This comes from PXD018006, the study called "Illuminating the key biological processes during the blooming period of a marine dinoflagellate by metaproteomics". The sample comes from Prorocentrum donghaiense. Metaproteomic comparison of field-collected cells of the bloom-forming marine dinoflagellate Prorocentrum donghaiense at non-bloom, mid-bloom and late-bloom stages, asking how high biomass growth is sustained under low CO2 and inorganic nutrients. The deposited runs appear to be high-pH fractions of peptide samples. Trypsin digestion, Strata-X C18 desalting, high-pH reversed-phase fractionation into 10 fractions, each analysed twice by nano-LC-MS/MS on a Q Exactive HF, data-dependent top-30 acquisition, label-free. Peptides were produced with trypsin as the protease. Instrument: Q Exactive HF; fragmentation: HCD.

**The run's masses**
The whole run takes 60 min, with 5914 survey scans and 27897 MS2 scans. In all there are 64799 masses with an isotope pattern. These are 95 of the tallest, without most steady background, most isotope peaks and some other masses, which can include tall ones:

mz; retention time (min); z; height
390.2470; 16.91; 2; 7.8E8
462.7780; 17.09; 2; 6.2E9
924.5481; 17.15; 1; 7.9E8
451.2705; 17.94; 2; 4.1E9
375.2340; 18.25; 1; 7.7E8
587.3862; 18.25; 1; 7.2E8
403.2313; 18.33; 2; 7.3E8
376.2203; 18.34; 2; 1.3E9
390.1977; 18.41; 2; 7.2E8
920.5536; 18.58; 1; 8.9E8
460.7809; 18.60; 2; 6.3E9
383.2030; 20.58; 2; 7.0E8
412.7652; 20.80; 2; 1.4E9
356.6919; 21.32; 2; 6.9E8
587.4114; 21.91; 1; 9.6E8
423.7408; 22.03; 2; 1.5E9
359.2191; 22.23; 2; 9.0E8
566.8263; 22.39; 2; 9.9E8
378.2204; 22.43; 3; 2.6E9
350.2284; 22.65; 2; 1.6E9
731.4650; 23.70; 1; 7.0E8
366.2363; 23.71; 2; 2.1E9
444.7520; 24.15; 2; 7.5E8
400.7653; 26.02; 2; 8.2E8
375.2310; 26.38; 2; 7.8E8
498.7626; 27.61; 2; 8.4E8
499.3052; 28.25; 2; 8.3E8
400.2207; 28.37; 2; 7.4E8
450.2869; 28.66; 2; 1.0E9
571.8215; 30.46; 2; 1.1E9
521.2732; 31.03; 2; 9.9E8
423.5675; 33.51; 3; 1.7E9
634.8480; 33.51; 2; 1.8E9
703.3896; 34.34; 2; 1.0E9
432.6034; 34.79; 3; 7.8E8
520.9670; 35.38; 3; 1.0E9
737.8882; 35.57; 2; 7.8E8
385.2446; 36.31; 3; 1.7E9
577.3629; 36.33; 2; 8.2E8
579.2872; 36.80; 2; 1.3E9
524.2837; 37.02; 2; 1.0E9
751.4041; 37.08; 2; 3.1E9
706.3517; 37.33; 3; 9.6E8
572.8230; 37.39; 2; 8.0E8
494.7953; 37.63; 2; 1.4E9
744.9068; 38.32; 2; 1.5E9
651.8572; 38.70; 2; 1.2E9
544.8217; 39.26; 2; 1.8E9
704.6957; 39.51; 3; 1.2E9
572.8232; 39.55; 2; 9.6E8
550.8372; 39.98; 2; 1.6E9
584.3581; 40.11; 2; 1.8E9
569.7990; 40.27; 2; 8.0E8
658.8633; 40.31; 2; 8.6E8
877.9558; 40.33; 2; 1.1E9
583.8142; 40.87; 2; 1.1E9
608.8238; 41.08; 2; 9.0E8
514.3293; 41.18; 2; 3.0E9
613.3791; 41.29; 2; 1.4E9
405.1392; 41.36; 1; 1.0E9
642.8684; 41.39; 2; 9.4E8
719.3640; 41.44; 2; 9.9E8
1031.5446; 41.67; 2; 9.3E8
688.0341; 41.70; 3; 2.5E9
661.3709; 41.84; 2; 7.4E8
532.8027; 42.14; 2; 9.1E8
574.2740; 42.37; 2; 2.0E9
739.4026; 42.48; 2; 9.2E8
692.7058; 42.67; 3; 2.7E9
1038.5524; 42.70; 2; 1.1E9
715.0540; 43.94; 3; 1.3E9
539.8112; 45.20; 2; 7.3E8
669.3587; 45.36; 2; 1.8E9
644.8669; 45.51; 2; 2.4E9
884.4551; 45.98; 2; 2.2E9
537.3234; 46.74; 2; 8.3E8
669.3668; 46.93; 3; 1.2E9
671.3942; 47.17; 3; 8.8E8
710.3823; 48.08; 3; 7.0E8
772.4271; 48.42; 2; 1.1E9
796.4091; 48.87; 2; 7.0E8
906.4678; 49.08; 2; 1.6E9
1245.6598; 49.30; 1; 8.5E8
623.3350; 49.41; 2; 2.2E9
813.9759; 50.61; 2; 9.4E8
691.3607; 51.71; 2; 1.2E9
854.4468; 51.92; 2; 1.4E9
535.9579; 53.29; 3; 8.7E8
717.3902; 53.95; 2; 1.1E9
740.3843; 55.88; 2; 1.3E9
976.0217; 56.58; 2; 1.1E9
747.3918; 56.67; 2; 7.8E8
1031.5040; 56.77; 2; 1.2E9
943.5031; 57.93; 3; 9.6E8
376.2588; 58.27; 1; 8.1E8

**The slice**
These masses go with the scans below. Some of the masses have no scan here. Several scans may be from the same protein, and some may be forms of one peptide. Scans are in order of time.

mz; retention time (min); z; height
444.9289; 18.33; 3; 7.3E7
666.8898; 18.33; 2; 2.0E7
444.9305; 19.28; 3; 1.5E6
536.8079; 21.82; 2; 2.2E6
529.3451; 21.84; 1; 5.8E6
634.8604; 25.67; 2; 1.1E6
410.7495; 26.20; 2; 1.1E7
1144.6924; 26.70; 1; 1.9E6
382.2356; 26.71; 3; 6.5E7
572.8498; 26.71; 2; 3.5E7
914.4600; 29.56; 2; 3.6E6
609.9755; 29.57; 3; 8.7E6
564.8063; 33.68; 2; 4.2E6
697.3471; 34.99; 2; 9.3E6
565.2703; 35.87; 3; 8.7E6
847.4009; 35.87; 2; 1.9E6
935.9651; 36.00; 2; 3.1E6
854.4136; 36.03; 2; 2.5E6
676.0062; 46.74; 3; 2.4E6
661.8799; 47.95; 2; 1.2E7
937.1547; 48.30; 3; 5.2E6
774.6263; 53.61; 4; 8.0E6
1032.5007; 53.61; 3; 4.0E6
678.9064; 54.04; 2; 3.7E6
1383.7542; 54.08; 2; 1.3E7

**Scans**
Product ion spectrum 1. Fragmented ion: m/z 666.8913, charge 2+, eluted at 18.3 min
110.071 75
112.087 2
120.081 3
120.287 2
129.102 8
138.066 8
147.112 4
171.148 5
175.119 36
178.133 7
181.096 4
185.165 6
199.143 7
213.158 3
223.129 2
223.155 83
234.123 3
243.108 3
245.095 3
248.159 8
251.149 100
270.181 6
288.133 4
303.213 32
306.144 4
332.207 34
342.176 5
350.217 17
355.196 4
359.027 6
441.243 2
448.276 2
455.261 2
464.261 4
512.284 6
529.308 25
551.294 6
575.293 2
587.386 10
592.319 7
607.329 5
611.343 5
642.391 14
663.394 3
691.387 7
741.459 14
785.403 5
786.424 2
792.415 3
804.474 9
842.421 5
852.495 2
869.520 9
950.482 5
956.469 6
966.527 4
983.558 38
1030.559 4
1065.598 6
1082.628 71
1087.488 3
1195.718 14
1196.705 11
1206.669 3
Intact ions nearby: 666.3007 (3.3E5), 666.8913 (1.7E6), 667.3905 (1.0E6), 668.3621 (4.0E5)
Peak assignments: 175.119 -> y1 +R; 303.213 -> y2 +K; 529.308 -> y4 +PE; 642.391 -> y5 +L; 741.459 -> y6 +V; 869.520 -> y7 +Q; 983.558 -> y8 +N; 1082.628 -> y9 +V; 1195.718 -> y10 +L; 251.149 -> b2 +HL; 350.217 -> b3 +V; 464.261 -> b4 +N; 592.319 -> b5 +Q; 691.387 -> b6 +V; 804.474 -> b7 +L; 1030.559 -> b9 +PE; 512.284 -> y4-NH3; 852.495 -> y7-NH3; 966.527 -> y8-NH3; 1065.598 -> y9-NH3; 332.207 -> b3-H2O; 575.293 -> b5-NH3; 223.155 -> a2; 663.394 -> a6; 185.165 -> int. LV-CO; 213.158 -> int. LV; 243.108 -> int. NQ; 342.176 -> int. VNQ; 355.196 -> int. PEK; 441.243 -> int. VNQV; 455.261 -> int. LVNQ; 110.071 -> Imm-H; 112.087 -> Imm-R-NH3
Possible peptides:
1. HLVNQVLPEKR (0.99)

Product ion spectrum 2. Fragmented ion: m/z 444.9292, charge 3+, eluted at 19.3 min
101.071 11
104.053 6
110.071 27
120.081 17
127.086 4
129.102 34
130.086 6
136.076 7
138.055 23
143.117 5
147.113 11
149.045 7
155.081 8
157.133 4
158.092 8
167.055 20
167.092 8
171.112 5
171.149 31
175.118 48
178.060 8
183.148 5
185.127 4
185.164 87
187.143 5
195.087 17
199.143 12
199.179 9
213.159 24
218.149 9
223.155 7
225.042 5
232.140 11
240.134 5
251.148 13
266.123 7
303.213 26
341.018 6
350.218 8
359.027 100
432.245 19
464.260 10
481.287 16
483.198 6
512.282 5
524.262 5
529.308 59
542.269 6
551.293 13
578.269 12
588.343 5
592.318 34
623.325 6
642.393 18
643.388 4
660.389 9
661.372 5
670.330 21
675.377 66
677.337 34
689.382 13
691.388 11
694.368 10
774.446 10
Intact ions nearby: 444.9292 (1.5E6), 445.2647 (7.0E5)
The same neutral mass as scan 1, in a different charge state. Recurring here: scan 1's b3, b4, b5, b6, y1, y2, y4 and y5.
Peak assignments: 175.118 -> y1 +R; 303.213 -> y2 +K; 529.308 -> y4 +PE; 642.393 -> y5 +L; 251.148 -> b2 +HL; 350.218 -> b3 +V; 464.260 -> b4 +N; 592.318 -> b5 +Q; 691.388 -> b6 +V; 158.092 -> y1-NH3; 512.282 -> y4-NH3; 223.155 -> a2; 101.071 -> Imm-Q; 110.071 -> Imm-H
Possible peptides:
1. HLVNQVLPEKR (0.99)

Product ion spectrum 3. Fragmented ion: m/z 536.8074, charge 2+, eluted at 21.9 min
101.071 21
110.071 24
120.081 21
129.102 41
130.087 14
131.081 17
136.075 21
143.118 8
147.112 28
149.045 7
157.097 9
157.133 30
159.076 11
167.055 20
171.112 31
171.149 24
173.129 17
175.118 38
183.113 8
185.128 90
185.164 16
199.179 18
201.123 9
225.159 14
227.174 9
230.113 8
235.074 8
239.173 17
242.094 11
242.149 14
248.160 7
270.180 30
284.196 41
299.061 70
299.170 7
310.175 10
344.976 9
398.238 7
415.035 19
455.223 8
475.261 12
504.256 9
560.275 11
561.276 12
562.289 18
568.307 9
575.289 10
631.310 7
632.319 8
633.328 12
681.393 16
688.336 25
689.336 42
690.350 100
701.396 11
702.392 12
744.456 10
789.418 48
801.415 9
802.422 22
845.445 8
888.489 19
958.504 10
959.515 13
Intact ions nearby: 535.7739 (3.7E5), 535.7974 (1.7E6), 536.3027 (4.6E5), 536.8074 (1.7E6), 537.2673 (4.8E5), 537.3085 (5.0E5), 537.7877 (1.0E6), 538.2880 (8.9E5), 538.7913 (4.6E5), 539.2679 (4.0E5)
Peak assignments: nothing assigned
Possible peptides: no reliable match

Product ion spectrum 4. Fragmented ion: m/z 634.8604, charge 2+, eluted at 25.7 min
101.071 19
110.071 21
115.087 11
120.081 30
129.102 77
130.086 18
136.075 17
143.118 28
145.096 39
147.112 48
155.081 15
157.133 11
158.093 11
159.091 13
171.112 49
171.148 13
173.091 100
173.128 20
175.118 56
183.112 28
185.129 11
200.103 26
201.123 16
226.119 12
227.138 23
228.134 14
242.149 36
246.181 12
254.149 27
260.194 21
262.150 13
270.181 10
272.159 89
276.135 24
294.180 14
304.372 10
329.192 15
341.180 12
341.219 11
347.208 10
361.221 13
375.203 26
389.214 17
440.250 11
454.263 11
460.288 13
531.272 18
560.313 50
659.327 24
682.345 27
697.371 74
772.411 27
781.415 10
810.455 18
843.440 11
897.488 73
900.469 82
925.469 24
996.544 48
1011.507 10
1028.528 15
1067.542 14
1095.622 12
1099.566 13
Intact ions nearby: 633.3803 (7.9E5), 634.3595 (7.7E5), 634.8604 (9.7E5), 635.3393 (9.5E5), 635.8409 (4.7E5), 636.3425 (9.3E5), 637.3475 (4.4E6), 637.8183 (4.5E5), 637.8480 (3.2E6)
Peak assignments: 175.118 -> y1 +R; 262.150 -> y2 +S; 560.313 -> y5 +GLQ; 697.371 -> y6 +H; 810.455 -> y7 +I; 897.488 -> y8 +S; 1095.622 -> y10 +VV; 173.091 -> b2 +TA; 272.159 -> b3 +V; 158.093 -> y1-NH3; 155.081 -> b2-H2O; 254.149 -> b3-H2O; 440.250 -> b5-H2O; 145.096 -> a2; 270.181 -> int. AVV; 101.071 -> Imm-Q; 110.071 -> Imm-H
Possible peptides:
1. TAVVSIHGLQSR with an M+1 precursor (0.99)

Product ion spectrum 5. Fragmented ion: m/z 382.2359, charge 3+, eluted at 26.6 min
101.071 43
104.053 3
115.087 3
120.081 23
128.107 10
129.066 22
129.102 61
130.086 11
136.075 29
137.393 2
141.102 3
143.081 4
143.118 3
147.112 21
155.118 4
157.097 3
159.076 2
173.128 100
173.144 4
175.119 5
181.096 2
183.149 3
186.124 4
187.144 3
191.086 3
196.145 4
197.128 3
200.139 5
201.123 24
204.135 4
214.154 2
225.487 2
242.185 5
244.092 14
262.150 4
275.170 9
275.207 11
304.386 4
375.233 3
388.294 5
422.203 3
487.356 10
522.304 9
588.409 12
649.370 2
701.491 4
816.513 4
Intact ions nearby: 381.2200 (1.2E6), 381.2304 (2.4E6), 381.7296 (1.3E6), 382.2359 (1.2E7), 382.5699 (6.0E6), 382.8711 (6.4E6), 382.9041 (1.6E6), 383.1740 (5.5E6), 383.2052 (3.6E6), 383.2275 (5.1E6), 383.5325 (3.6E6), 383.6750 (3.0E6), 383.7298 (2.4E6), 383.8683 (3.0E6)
Peak assignments: 147.112 -> y1 +K; 275.207 -> y2 +K; 388.294 -> y3 +L; 487.356 -> y4 +V; 588.409 -> y5 +T; 701.491 -> y6 +L; 816.513 -> y7 +D; 201.123 -> b2 +TV; 129.102 -> y1-H2O; 130.086 -> y1-NH3; 173.128 -> a2; 244.092 -> int. GAD
Possible peptides:
1. TVGADLTVLKK (0.99)

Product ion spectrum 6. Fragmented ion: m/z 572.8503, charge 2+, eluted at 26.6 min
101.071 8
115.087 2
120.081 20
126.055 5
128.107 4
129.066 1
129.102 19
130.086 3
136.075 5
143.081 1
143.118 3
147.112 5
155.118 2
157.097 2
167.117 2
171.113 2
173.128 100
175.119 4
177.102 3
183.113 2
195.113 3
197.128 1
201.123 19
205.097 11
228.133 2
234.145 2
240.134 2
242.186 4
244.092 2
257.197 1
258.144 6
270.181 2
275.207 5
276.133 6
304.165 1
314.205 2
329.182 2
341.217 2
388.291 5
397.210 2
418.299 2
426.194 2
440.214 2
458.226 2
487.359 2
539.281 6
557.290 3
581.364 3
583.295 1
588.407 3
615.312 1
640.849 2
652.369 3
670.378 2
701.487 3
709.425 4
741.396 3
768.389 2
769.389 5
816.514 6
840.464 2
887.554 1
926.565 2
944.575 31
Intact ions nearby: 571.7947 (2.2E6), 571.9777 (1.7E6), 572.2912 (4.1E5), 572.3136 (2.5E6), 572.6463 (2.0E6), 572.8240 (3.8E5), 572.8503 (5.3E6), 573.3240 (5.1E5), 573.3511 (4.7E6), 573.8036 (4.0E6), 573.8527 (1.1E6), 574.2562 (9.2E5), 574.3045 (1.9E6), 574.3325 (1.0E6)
The same neutral mass as scan 5, at another charge and at about the same time. Recurring here: scan 5's b2, y1, y2, y3, y4, y5, y6 and y7.
Peak assignments: 147.112 -> y1 +K; 275.207 -> y2 +K; 388.291 -> y3 +L; 487.359 -> y4 +V; 588.407 -> y5 +T; 701.487 -> y6 +L; 816.514 -> y7 +D; 887.554 -> y8 +A; 944.575 -> y9 +G; 201.123 -> b2 +TV; 258.144 -> b3 +G; 329.182 -> b4 +A; 557.290 -> b6 +DL; 129.102 -> y1-H2O; 130.086 -> y1-NH3; 257.197 -> y2-H2O; 926.565 -> y9-H2O; 183.113 -> b2-H2O; 240.134 -> b3-H2O; 426.194 -> b5-H2O; 539.281 -> b6-H2O; 173.128 -> a2; 101.071 -> int. GA-CO; 129.066 -> int. GA; 157.097 -> int. VG; 228.133 -> int. VGA; 242.186 -> int. LK; 244.092 -> int. GAD; 314.205 -> int. LTV
Possible peptides:
1. TVGADLTVLKK (0.99)

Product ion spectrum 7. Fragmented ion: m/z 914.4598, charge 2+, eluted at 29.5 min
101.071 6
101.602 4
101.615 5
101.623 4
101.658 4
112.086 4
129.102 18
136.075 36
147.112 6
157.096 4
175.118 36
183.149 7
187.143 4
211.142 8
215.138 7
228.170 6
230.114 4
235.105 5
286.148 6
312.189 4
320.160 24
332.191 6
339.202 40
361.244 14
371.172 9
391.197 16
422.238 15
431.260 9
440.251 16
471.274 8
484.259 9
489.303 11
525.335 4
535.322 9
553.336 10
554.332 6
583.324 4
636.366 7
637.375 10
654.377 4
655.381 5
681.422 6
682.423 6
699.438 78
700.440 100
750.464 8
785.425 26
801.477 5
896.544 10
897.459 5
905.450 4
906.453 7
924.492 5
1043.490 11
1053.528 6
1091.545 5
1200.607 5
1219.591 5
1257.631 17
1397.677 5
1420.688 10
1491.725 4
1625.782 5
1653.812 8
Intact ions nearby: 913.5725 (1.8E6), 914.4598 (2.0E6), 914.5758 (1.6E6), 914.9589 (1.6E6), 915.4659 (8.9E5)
Peak assignments: 175.118 -> y1 +R; 785.425 -> y7; 157.096 -> b2 +GV; 320.160 -> b3 +Y; 391.197 -> b4 +A; 1043.490 -> b9; 1397.677 -> b13; 1653.812 -> b15 +QQ; 286.148 -> y2-NH3; 924.492 -> y8-NH3; 1200.607 -> y10-NH3; 1257.631 -> y11-NH3; 1420.688 -> y12-NH3; 1491.725 -> y13-NH3; 129.102 -> a2; 905.450 -> precursor-H2O 2+; 101.071 -> Imm-Q; 112.086 -> Imm-R-NH3; 136.075 -> Imm-Y
Possible peptides:
1. GVYAYGFERPSAVQQR (0.90)

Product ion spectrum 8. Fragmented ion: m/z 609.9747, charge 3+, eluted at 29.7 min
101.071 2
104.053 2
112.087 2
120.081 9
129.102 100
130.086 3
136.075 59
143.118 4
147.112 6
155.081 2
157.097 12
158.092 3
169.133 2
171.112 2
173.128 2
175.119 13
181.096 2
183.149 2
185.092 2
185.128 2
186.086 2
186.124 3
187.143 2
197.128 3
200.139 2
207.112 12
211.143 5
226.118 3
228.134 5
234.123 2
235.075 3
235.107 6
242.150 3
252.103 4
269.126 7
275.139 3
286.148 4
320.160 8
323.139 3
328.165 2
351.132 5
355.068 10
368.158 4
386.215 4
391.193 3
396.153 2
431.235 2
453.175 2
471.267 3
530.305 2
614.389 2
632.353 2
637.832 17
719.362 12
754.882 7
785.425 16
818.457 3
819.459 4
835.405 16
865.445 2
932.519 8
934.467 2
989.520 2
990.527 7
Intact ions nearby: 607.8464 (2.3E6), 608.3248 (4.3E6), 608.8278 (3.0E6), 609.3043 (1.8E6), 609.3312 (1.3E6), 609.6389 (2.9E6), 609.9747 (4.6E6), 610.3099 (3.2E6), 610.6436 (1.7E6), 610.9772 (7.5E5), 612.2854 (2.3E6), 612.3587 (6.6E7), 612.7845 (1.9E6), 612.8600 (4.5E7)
The same neutral mass as scan 7, in a different charge state and at about the same time. The peaks in common include scan 7's b2, b3, b4, y1 and y7.
Peak assignments: 175.119 -> y1 +R; 431.235 -> y3 +QQ; 530.305 -> y4 +V; 785.425 -> y7 +PSA; 471.267 -> y8 2+ +R; 637.832 -> y11 2+ +GFE; 719.362 -> y12 2+ +Y; 754.882 -> y13 2+ +A; 157.097 -> b2 +GV; 320.160 -> b3 +Y; 391.193 -> b4 +A; 158.092 -> y1-NH3; 286.148 -> y2-NH3; 129.102 -> a2; 143.118 -> int. AV-CO; 171.112 -> int. AV; 185.092 -> int. PS; 200.139 -> int. VQ-CO; 207.112 -> int. YA-CO; 228.134 -> int. VQ; 235.107 -> int. YA; 368.158 -> int. YGF; 101.071 -> Imm-Q; 112.087 -> Imm-R-NH3; 120.081 -> Imm-F; 136.075 -> Imm-Y
Possible peptides:
1. GVYAYGFERPSAVQQR (0.99)

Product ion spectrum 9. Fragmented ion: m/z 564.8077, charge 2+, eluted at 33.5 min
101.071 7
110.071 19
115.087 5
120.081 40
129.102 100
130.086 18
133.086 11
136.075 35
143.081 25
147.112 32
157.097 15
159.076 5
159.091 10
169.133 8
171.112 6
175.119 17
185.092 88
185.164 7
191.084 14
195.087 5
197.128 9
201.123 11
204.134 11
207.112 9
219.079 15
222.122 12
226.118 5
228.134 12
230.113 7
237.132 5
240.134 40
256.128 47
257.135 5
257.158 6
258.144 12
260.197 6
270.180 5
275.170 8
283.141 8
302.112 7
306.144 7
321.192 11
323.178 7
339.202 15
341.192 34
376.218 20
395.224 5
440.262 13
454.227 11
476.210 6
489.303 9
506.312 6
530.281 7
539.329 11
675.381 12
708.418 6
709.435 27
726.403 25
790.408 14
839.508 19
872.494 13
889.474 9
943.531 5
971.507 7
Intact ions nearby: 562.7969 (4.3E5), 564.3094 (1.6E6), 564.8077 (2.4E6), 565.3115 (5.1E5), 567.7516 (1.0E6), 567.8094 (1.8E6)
Peak assignments: 147.112 -> y1 +K; 275.170 -> y2 +Q; 376.218 -> y3 +T; 489.303 -> y4 +L; 675.381 -> y5 +W; 790.408 -> y6 +D; 889.474 -> y7 +V; 240.134 -> b2 +[-17.0265]-QK; 339.202 -> b3 +V; 454.227 -> b4 +D; 129.102 -> y1-H2O; 130.086 -> y1-NH3; 257.158 -> y2-H2O; 258.144 -> y2-NH3; 222.122 -> b2-H2O; 321.192 -> b3-H2O; 101.071 -> Imm-Q; 159.091 -> Imm-W
Possible peptides:
1. [-17.0265]-QKVDWLTQK (0.99)

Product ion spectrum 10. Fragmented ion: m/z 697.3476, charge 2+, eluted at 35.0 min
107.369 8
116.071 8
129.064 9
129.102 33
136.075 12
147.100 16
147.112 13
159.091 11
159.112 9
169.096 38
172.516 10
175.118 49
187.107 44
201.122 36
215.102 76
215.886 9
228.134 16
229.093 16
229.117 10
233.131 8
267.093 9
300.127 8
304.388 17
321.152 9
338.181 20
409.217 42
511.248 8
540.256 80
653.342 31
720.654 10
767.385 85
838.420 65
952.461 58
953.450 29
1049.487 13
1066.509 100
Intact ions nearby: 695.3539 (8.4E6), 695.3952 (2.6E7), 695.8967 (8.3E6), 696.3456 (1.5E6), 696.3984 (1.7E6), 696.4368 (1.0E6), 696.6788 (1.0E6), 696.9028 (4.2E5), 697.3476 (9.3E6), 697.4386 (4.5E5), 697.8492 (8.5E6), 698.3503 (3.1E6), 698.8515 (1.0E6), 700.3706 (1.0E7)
Peak assignments: 175.118 -> y1 +R; 338.181 -> y2 +Y; 409.217 -> y3 +A; 540.256 -> y4 +M; 653.342 -> y5 +I; 767.385 -> y6 +N; 838.420 -> y7 +A; 952.461 -> y8 +N; 1066.509 -> y9 +N; 215.102 -> b2 +VD; 321.152 -> y2-NH3; 1049.487 -> y9-NH3; 187.107 -> a2; 201.122 -> int. DI-CO; 228.134 -> int. IN; 229.093 -> int. NN; 229.117 -> int. DI; 300.127 -> int. NNA; 136.075 -> Imm-Y
Possible peptides:
1. VDINNANIMAYR (0.99)

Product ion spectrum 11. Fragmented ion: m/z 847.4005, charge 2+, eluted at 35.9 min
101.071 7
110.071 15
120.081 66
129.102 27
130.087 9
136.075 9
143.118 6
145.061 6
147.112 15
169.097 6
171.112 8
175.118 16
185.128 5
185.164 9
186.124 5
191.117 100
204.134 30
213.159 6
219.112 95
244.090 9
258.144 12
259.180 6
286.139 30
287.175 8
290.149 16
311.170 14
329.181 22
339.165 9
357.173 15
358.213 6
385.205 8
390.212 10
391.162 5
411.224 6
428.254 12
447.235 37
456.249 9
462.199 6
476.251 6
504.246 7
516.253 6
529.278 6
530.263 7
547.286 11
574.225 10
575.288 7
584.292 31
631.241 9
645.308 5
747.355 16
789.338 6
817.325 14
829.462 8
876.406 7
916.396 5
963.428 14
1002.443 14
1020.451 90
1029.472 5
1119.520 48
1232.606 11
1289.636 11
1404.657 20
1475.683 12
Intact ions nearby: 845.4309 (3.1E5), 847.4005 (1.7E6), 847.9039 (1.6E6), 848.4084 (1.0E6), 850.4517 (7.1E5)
Peak assignments: 147.112 -> y1 +K; 204.134 -> y2 +G; 390.212 -> y3 +W; 447.235 -> y4 +G; 584.292 -> y5 +H; 747.355 -> y6 +Y; 876.406 -> y7 +E; 963.428 -> y8 +S; 1020.451 -> y9 +G; 1119.520 -> y10 +V; 1232.606 -> y11 +L; 1289.636 -> y12 +G; 645.308 -> y12 2+; 1404.657 -> y13 +D; 1475.683 -> y14 +A; 219.112 -> b2 +AF; 290.149 -> b3 +A; 462.199 -> b5 +DG; 575.288 -> b6 +L; 129.102 -> y1-H2O; 130.087 -> y1-NH3; 186.124 -> y2-H2O; 1002.443 -> y9-H2O; 191.117 -> a2; 547.286 -> a6; 143.118 -> int. GL-CO; 145.061 -> int. GS; 171.112 -> int. GL; 185.164 -> int. LV-CO; 213.159 -> int. LV; 244.090 -> int. ADG; 286.139 -> int. DGL; 357.173 -> int. ADGL; 385.205 -> int. DGLV; 391.162 -> int. FADG; 110.071 -> Imm-H; 120.081 -> Imm-F; 136.075 -> Imm-Y
Possible peptides:
1. AFADGLVGSEYHGWGK (0.99)

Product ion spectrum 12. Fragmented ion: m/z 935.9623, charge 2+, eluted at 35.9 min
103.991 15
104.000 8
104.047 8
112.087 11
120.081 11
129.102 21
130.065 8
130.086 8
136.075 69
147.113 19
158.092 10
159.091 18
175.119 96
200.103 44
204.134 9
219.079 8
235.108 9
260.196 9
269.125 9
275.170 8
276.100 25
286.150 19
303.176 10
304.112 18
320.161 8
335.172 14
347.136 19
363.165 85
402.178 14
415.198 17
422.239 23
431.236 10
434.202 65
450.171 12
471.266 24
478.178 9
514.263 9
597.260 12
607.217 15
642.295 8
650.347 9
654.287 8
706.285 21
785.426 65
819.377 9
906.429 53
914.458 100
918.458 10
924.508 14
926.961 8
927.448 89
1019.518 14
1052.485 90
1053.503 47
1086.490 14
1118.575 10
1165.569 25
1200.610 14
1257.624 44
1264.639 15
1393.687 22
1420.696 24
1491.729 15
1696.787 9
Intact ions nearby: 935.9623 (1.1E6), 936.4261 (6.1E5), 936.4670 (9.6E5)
Relative to scan 7, this peptide measures about 43.01 Da heavier. The peaks in common include scan 7's y1 and y7. Shifted by that mass: that scan's b2 to 200.103, b3 to 363.165, b4 to 434.202, b9 to 1086.490, b15 to 1696.787.
Peak assignments: 175.119 -> y1 +R; 303.176 -> y2 +Q; 431.236 -> y3 +Q; 785.426 -> y7; 471.266 -> y8 2+ +R; 200.103 -> b2 +[+43.0058]-GV; 363.165 -> b3 +Y; 434.202 -> b4 +A; 597.260 -> b5 +Y; 654.287 -> b6 +G; 1086.490 -> b9 +FER; 1696.787 -> b15; 158.092 -> y1-NH3; 286.150 -> y2-NH3; 1200.610 -> y10-NH3; 1257.624 -> y11-NH3; 1420.696 -> y12-NH3; 1491.729 -> y13-NH3; 335.172 -> a3; 926.961 -> precursor-H2O 2+; 927.448 -> precursor-NH3 2+; 235.108 -> int. YA; 112.087 -> Imm-R-NH3; 120.081 -> Imm-F; 136.075 -> Imm-Y
Possible peptides:
1. [+43.0058]-GVYAYGFERPSAVQQR (0.90)

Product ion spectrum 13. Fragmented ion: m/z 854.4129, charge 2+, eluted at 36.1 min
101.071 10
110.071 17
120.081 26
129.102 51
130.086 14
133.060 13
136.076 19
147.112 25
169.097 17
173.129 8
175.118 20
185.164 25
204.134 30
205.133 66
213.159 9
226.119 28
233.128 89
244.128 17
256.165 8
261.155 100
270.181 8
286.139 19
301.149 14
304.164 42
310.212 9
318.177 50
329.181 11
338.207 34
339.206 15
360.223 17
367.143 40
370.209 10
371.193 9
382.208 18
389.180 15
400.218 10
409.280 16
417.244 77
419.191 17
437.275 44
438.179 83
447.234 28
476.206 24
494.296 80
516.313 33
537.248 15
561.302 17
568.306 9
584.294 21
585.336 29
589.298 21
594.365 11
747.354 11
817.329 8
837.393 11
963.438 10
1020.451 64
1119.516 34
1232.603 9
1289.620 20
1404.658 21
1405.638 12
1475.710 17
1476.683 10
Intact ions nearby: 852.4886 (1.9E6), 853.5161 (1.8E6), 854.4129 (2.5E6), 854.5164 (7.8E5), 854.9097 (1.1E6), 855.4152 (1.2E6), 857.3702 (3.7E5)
Peak assignments: nothing assigned
Possible peptides: unassigned

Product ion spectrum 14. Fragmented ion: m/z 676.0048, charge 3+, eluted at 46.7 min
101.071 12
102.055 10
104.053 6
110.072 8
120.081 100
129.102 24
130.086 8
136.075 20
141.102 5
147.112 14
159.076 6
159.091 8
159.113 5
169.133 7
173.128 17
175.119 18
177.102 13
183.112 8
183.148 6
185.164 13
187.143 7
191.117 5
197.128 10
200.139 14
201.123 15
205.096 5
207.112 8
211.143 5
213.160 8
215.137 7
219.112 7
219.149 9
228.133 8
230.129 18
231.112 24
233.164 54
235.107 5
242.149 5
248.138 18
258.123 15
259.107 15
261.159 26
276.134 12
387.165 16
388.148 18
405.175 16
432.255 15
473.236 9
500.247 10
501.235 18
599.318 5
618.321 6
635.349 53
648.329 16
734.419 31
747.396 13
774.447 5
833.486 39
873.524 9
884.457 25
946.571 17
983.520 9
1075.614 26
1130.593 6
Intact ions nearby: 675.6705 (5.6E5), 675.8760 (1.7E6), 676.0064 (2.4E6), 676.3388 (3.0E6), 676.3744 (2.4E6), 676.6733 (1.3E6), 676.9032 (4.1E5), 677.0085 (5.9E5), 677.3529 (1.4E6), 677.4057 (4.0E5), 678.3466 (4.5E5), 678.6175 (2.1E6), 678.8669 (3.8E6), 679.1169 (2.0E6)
Peak assignments: 175.119 -> y1 +R; 432.255 -> y4 +ISG; 648.329 -> y6 +TD; 747.396 -> y7 +V; 884.457 -> y8 +H; 983.520 -> y9 +V; 1130.593 -> y10 +F; 261.159 -> b2 +IF; 233.164 -> a2; 110.072 -> Imm-H; 120.081 -> Imm-F
Possible peptides:
1. IFASFNDTFVHVTDISGR (0.90)

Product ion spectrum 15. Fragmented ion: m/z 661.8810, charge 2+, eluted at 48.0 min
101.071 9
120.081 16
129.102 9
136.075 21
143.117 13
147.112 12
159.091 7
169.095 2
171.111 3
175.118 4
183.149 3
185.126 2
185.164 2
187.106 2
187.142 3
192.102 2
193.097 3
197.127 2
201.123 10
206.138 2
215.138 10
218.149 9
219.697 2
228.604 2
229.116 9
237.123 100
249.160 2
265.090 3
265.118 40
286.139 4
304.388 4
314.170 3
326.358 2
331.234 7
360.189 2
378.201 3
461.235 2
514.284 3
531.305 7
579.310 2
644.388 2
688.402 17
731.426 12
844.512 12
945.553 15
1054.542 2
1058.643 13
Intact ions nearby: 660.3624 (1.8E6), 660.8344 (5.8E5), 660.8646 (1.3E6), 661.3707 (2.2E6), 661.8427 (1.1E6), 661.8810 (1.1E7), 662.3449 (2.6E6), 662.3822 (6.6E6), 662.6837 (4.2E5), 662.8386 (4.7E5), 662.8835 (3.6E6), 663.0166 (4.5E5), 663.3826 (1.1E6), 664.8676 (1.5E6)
Peak assignments: 147.112 -> y1 +K; 218.149 -> y2 +A; 331.234 -> y3 +I; 731.426 -> y7; 844.512 -> y8 +L; 945.553 -> y9 +T; 1058.643 -> y10 +L; 265.118 -> b2 +TY; 378.201 -> b3 +L; 129.102 -> y1-H2O; 201.123 -> y2-NH3; 514.284 -> y5-NH3; 360.189 -> b3-H2O; 461.235 -> b4-H2O; 237.123 -> a2; 185.126 -> int. LA; 187.142 -> int. LT-CO; 197.127 -> int. LT-H2O; 215.138 -> int. LT; 314.170 -> int. LAE; 136.075 -> Imm-Y
Possible peptides:
1. TYLTLSLAEIAK (0.99)

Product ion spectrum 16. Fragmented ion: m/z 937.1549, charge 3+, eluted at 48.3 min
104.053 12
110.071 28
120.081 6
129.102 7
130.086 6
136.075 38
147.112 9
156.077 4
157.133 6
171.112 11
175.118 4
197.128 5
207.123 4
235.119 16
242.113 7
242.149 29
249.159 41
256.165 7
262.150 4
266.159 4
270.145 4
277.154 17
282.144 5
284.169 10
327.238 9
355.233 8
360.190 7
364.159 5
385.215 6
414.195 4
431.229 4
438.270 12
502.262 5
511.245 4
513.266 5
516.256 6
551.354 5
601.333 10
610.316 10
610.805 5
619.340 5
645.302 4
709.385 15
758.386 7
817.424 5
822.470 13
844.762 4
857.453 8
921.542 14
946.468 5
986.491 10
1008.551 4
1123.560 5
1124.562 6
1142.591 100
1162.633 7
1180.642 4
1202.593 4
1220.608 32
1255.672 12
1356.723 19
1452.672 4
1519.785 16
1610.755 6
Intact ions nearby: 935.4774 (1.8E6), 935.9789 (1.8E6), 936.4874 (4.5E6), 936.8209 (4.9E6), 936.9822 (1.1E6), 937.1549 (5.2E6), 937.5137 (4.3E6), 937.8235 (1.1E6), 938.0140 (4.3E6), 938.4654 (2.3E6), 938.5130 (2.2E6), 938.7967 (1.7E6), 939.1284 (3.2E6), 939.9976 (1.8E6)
Peak assignments: 147.112 -> y1 +K; 284.169 -> y2 +H; 385.215 -> y3 +T; 516.256 -> y4 +M; 645.302 -> y5 +E; 758.386 -> y6 +L; 857.453 -> y7 +V; 986.491 -> y8 +E; 1123.560 -> y9 +H; 1220.608 -> y10 +P; 610.805 -> y10 2+; 1452.672 -> y12 +TM; 1610.755 -> y14 +SA; 277.154 -> b2 +YL; 129.102 -> y1-H2O; 130.086 -> y1-NH3; 266.159 -> y2-H2O; 1202.593 -> y10-H2O; 1180.642 -> b11-NH3; 249.159 -> a2; 282.144 -> int. PPS; 364.159 -> int. PHE; 414.195 -> int. PSTQ; 513.266 -> int. PSTQV; 610.316 -> int. PPSTQV; 104.053 -> Imm-M; 110.071 -> Imm-H; 136.075 -> Imm-Y; 1124.562 -> y9 iso1
Possible peptides:
1. YLPPSTQVVLVSATMPHEVLEMTHK with an M+2 precursor (0.98)

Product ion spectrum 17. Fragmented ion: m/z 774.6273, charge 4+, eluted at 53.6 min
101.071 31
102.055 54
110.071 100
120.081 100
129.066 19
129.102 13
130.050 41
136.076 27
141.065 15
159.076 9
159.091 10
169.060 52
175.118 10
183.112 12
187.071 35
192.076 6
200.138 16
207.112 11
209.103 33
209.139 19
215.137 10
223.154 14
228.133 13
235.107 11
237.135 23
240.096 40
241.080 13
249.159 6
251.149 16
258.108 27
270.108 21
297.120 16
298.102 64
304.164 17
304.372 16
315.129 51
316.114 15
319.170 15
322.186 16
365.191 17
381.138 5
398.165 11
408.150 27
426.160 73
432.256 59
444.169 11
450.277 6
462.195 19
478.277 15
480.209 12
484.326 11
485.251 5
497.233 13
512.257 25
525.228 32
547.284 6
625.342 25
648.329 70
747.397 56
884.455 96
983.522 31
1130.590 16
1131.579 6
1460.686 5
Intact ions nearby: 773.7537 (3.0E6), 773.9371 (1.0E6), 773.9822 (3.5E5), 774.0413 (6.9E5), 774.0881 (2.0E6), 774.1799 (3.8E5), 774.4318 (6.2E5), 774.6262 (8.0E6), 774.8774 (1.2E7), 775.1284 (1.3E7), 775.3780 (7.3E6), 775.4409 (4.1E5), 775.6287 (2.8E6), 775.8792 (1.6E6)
Peak assignments: 175.118 -> y1 +R; 319.170 -> y3 +SG; 432.256 -> y4 +L; 547.284 -> y5 +D; 648.329 -> y6 +T; 747.397 -> y7 +V; 884.455 -> y8 +H; 983.522 -> y9 +V; 1130.590 -> y10 +F; 187.071 -> b2 +EG; 316.114 -> b3 +E; 444.169 -> b4 +Q; 169.060 -> b2-H2O; 298.102 -> b3-H2O; 426.160 -> b4-H2O; 525.228 -> b5-H2O; 102.055 -> a1; 159.076 -> a2; 200.138 -> int. QV-CO; 207.112 -> int. YA-CO; 209.103 -> int. AH; 209.139 -> int. VH-CO; 223.154 -> int. HI-CO; 228.133 -> int. QV; 235.107 -> int. YA; 237.135 -> int. VH; 240.096 -> int. EQ-H2O; 251.149 -> int. HI; 258.108 -> int. EQ; 297.120 -> int. GEQ-H2O; 304.164 -> int. VFG; 315.129 -> int. GEQ; 322.186 -> int. AHI; 365.191 -> int. GVAH; 485.251 -> int. AHIY; 101.071 -> Imm-Q; 110.071 -> Imm-H; 120.081 -> Imm-F; 136.076 -> Imm-Y
Possible peptides:
1. EGEQVFGVAHIYASFNDTFVHVTDLSGR (0.90)

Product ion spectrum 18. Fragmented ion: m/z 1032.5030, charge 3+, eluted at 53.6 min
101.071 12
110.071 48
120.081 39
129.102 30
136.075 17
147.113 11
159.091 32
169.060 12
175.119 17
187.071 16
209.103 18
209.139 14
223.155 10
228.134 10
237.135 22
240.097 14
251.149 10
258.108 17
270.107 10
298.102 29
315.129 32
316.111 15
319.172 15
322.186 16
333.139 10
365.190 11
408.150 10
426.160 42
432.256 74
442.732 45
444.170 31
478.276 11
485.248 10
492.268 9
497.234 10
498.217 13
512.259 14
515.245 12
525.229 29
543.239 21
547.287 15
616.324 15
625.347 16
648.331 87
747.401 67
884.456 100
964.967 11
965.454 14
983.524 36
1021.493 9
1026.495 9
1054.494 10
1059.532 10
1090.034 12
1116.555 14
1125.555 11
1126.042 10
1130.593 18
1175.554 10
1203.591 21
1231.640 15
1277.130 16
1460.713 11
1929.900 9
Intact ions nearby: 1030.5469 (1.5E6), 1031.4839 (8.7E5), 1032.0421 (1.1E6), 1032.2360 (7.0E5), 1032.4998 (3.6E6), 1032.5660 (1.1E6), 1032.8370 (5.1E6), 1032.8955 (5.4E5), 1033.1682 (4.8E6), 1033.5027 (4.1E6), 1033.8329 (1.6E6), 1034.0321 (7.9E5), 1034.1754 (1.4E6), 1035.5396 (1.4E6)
The same neutral mass as scan 17, at another charge and at about the same time. Shared peaks include scan 17's y3, y4, y5, y6, y7, y8, y9 and y10.
Peak assignments: 175.119 -> y1 +R; 319.172 -> y3 +SG; 432.256 -> y4 +L; 547.287 -> y5 +D; 648.331 -> y6 +T; 747.401 -> y7 +V; 884.456 -> y8 +H; 442.732 -> y8 2+; 983.524 -> y9 +V; 492.268 -> y9 2+; 1130.593 -> y10 +F; 1231.640 -> y11 +T; 616.324 -> y11 2+; 1460.713 -> y13 +ND; 964.967 -> y17 2+; 1021.493 -> y18 2+ +I; 1090.034 -> y19 2+ +H; 1125.555 -> y20 2+ +A; 1203.591 -> y22 2+ +GV; 1277.130 -> y23 2+ +F; 187.071 -> b2 +EG; 316.111 -> b3 +E; 444.170 -> b4 +Q; 543.239 -> b5 +V; 1054.494 -> b10; 169.060 -> b2-H2O; 298.102 -> b3-H2O; 426.160 -> b4-H2O; 525.229 -> b5-H2O; 515.245 -> a5; 1026.495 -> precursor-H2O 3+; 209.103 -> int. AH; 209.139 -> int. VH-CO; 223.155 -> int. HI-CO; 228.134 -> int. QV; 237.135 -> int. VH; 240.097 -> int. EQ-H2O; 251.149 -> int. HI; 258.108 -> int. EQ; 315.129 -> int. GEQ; 322.186 -> int. AHI; 365.190 -> int. GVAH; 485.248 -> int. AHIY; 101.071 -> Imm-Q; 110.071 -> Imm-H; 120.081 -> Imm-F; 136.075 -> Imm-Y
Possible peptides:
1. EGEQVFGVAHIYASFNDTFVHVTDLSGR (0.99)

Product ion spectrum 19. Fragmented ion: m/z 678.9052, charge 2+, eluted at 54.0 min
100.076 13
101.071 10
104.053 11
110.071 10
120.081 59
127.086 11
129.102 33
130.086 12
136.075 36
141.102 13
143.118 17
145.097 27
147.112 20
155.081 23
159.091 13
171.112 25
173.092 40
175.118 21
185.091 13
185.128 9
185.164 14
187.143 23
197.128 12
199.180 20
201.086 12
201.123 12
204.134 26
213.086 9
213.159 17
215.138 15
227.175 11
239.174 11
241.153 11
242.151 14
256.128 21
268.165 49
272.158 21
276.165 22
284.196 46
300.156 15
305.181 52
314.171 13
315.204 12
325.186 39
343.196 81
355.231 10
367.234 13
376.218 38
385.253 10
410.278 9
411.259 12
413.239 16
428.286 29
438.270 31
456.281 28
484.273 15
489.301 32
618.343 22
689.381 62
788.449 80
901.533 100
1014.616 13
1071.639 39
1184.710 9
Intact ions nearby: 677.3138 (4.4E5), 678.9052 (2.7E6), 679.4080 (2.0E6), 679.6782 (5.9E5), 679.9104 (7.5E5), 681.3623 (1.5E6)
Peak assignments: 147.112 -> y1 +K; 204.134 -> y2 +G; 305.181 -> y3 +T; 376.218 -> y4 +A; 489.301 -> y5 +L; 618.343 -> y6 +E; 689.381 -> y7 +A; 788.449 -> y8 +V; 901.533 -> y9 +I; 1014.616 -> y10 +I; 1071.639 -> y11 +G; 343.196 -> b4; 456.281 -> b5 +I; 129.102 -> y1-H2O; 130.086 -> y1-NH3; 268.165 -> b3-H2O; 325.186 -> b4-H2O; 438.270 -> b5-H2O; 315.204 -> a4; 428.286 -> a5; 143.118 -> int. GI-CO; 145.097 -> int. AT-CO; 155.081 -> int. AT-H2O; 171.112 -> int. GI; 173.092 -> int. AT; 185.128 -> int. LA; 185.164 -> int. IV-CO; 199.180 -> int. II-CO; 201.086 -> int. AE; 213.159 -> int. IV; 227.175 -> int. II; 284.196 -> int. GII; 300.156 -> int. VAE; 314.171 -> int. AEL; 413.239 -> int. IVAE
Possible peptides:
1. SVVGIIVAELATGK (0.99)

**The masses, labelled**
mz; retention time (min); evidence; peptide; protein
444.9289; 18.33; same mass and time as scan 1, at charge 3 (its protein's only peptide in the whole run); HLVNQVLPEKR; EF-hand domain-containing protein (A0ABN9ULA0) (rests on one peptide)
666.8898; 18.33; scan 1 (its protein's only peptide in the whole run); HLVNQVLPEKR; EF-hand domain-containing protein (A0ABN9ULA0) (rests on one peptide)
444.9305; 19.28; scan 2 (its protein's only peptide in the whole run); HLVNQVLPEKR; EF-hand domain-containing protein (A0ABN9ULA0) (rests on one peptide)
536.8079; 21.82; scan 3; unknown; -
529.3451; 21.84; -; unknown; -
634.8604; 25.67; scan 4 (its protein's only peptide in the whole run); TAVVSIHGLQSR with an M+1 precursor; CBM20 domain-containing protein (A0ABN9V0V2) (rests on one peptide)
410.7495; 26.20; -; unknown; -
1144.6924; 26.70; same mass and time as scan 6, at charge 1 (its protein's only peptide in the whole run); TVGADLTVLKK; DUF4079 domain-containing protein (A0ABN9V6S0) (rests on one peptide)
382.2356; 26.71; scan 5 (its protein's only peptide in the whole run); TVGADLTVLKK; DUF4079 domain-containing protein (A0ABN9V6S0) (rests on one peptide)
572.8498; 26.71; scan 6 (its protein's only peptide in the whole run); TVGADLTVLKK; DUF4079 domain-containing protein (A0ABN9V6S0) (rests on one peptide)
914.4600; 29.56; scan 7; GVYAYGFERPSAVQQR; RNA helicase (A0ABN9U884)
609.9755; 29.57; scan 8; GVYAYGFERPSAVQQR; RNA helicase (A0ABN9U884)
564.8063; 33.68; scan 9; [-17.0265]-QKVDWLTQK; RNA helicase (A0ABN9U884)
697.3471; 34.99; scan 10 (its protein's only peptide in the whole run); VDINNANIMAYR; Photosystem II 12 kDa extrinsic protein (A0ABN9T7R1) (rests on one peptide)
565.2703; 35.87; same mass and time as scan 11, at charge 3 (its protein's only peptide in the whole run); AFADGLVGSEYHGWGK; Chlorophyll a-b binding protein, chloroplastic (A0ABN9S5I1) (rests on one peptide)
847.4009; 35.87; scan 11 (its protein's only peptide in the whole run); AFADGLVGSEYHGWGK; Chlorophyll a-b binding protein, chloroplastic (A0ABN9S5I1) (rests on one peptide)
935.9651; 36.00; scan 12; [+43.0058]-GVYAYGFERPSAVQQR; RNA helicase (A0ABN9U884)
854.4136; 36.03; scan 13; unknown; -
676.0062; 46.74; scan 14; IFASFNDTFVHVTDISGR; 40S ribosomal protein S14 (A0A7S2TE62)
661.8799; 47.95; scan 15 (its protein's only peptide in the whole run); TYLTLSLAEIAK; COP9 signalosome complex subunit 3 (A0ABN9SM58) (rests on one peptide)
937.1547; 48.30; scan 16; YLPPSTQVVLVSATMPHEVLEMTHK with an M+2 precursor; RNA helicase (A0ABN9U884)
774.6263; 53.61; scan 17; EGEQVFGVAHIYASFNDTFVHVTDLSGR; a variant or close relative of 40S ribosomal protein S14 (A0A7S2TE62)
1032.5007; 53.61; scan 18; EGEQVFGVAHIYASFNDTFVHVTDLSGR; a variant or close relative of 40S ribosomal protein S14 (A0A7S2TE62)
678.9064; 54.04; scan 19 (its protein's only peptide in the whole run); SVVGIIVAELATGK; Uncharacterized protein (A0ABN9XFN6) (rests on one peptide)
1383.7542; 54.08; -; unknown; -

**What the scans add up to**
- Scans 7, 8, 9, 12 and 16: 3 peptides of RNA helicase (PCOR1329_LOCUS45219, A0ABN9U884, Prorocentrum cordatum). These scans cover residues 37-52, 192-216 and 273-281 of its 319 residues.
- Scans 14, 17 and 18: 2 peptides of 40S ribosomal protein S14 (PMIC02512_LOCUS3361, A0A7S2TE62, Prorocentrum micans) or of its close relatives.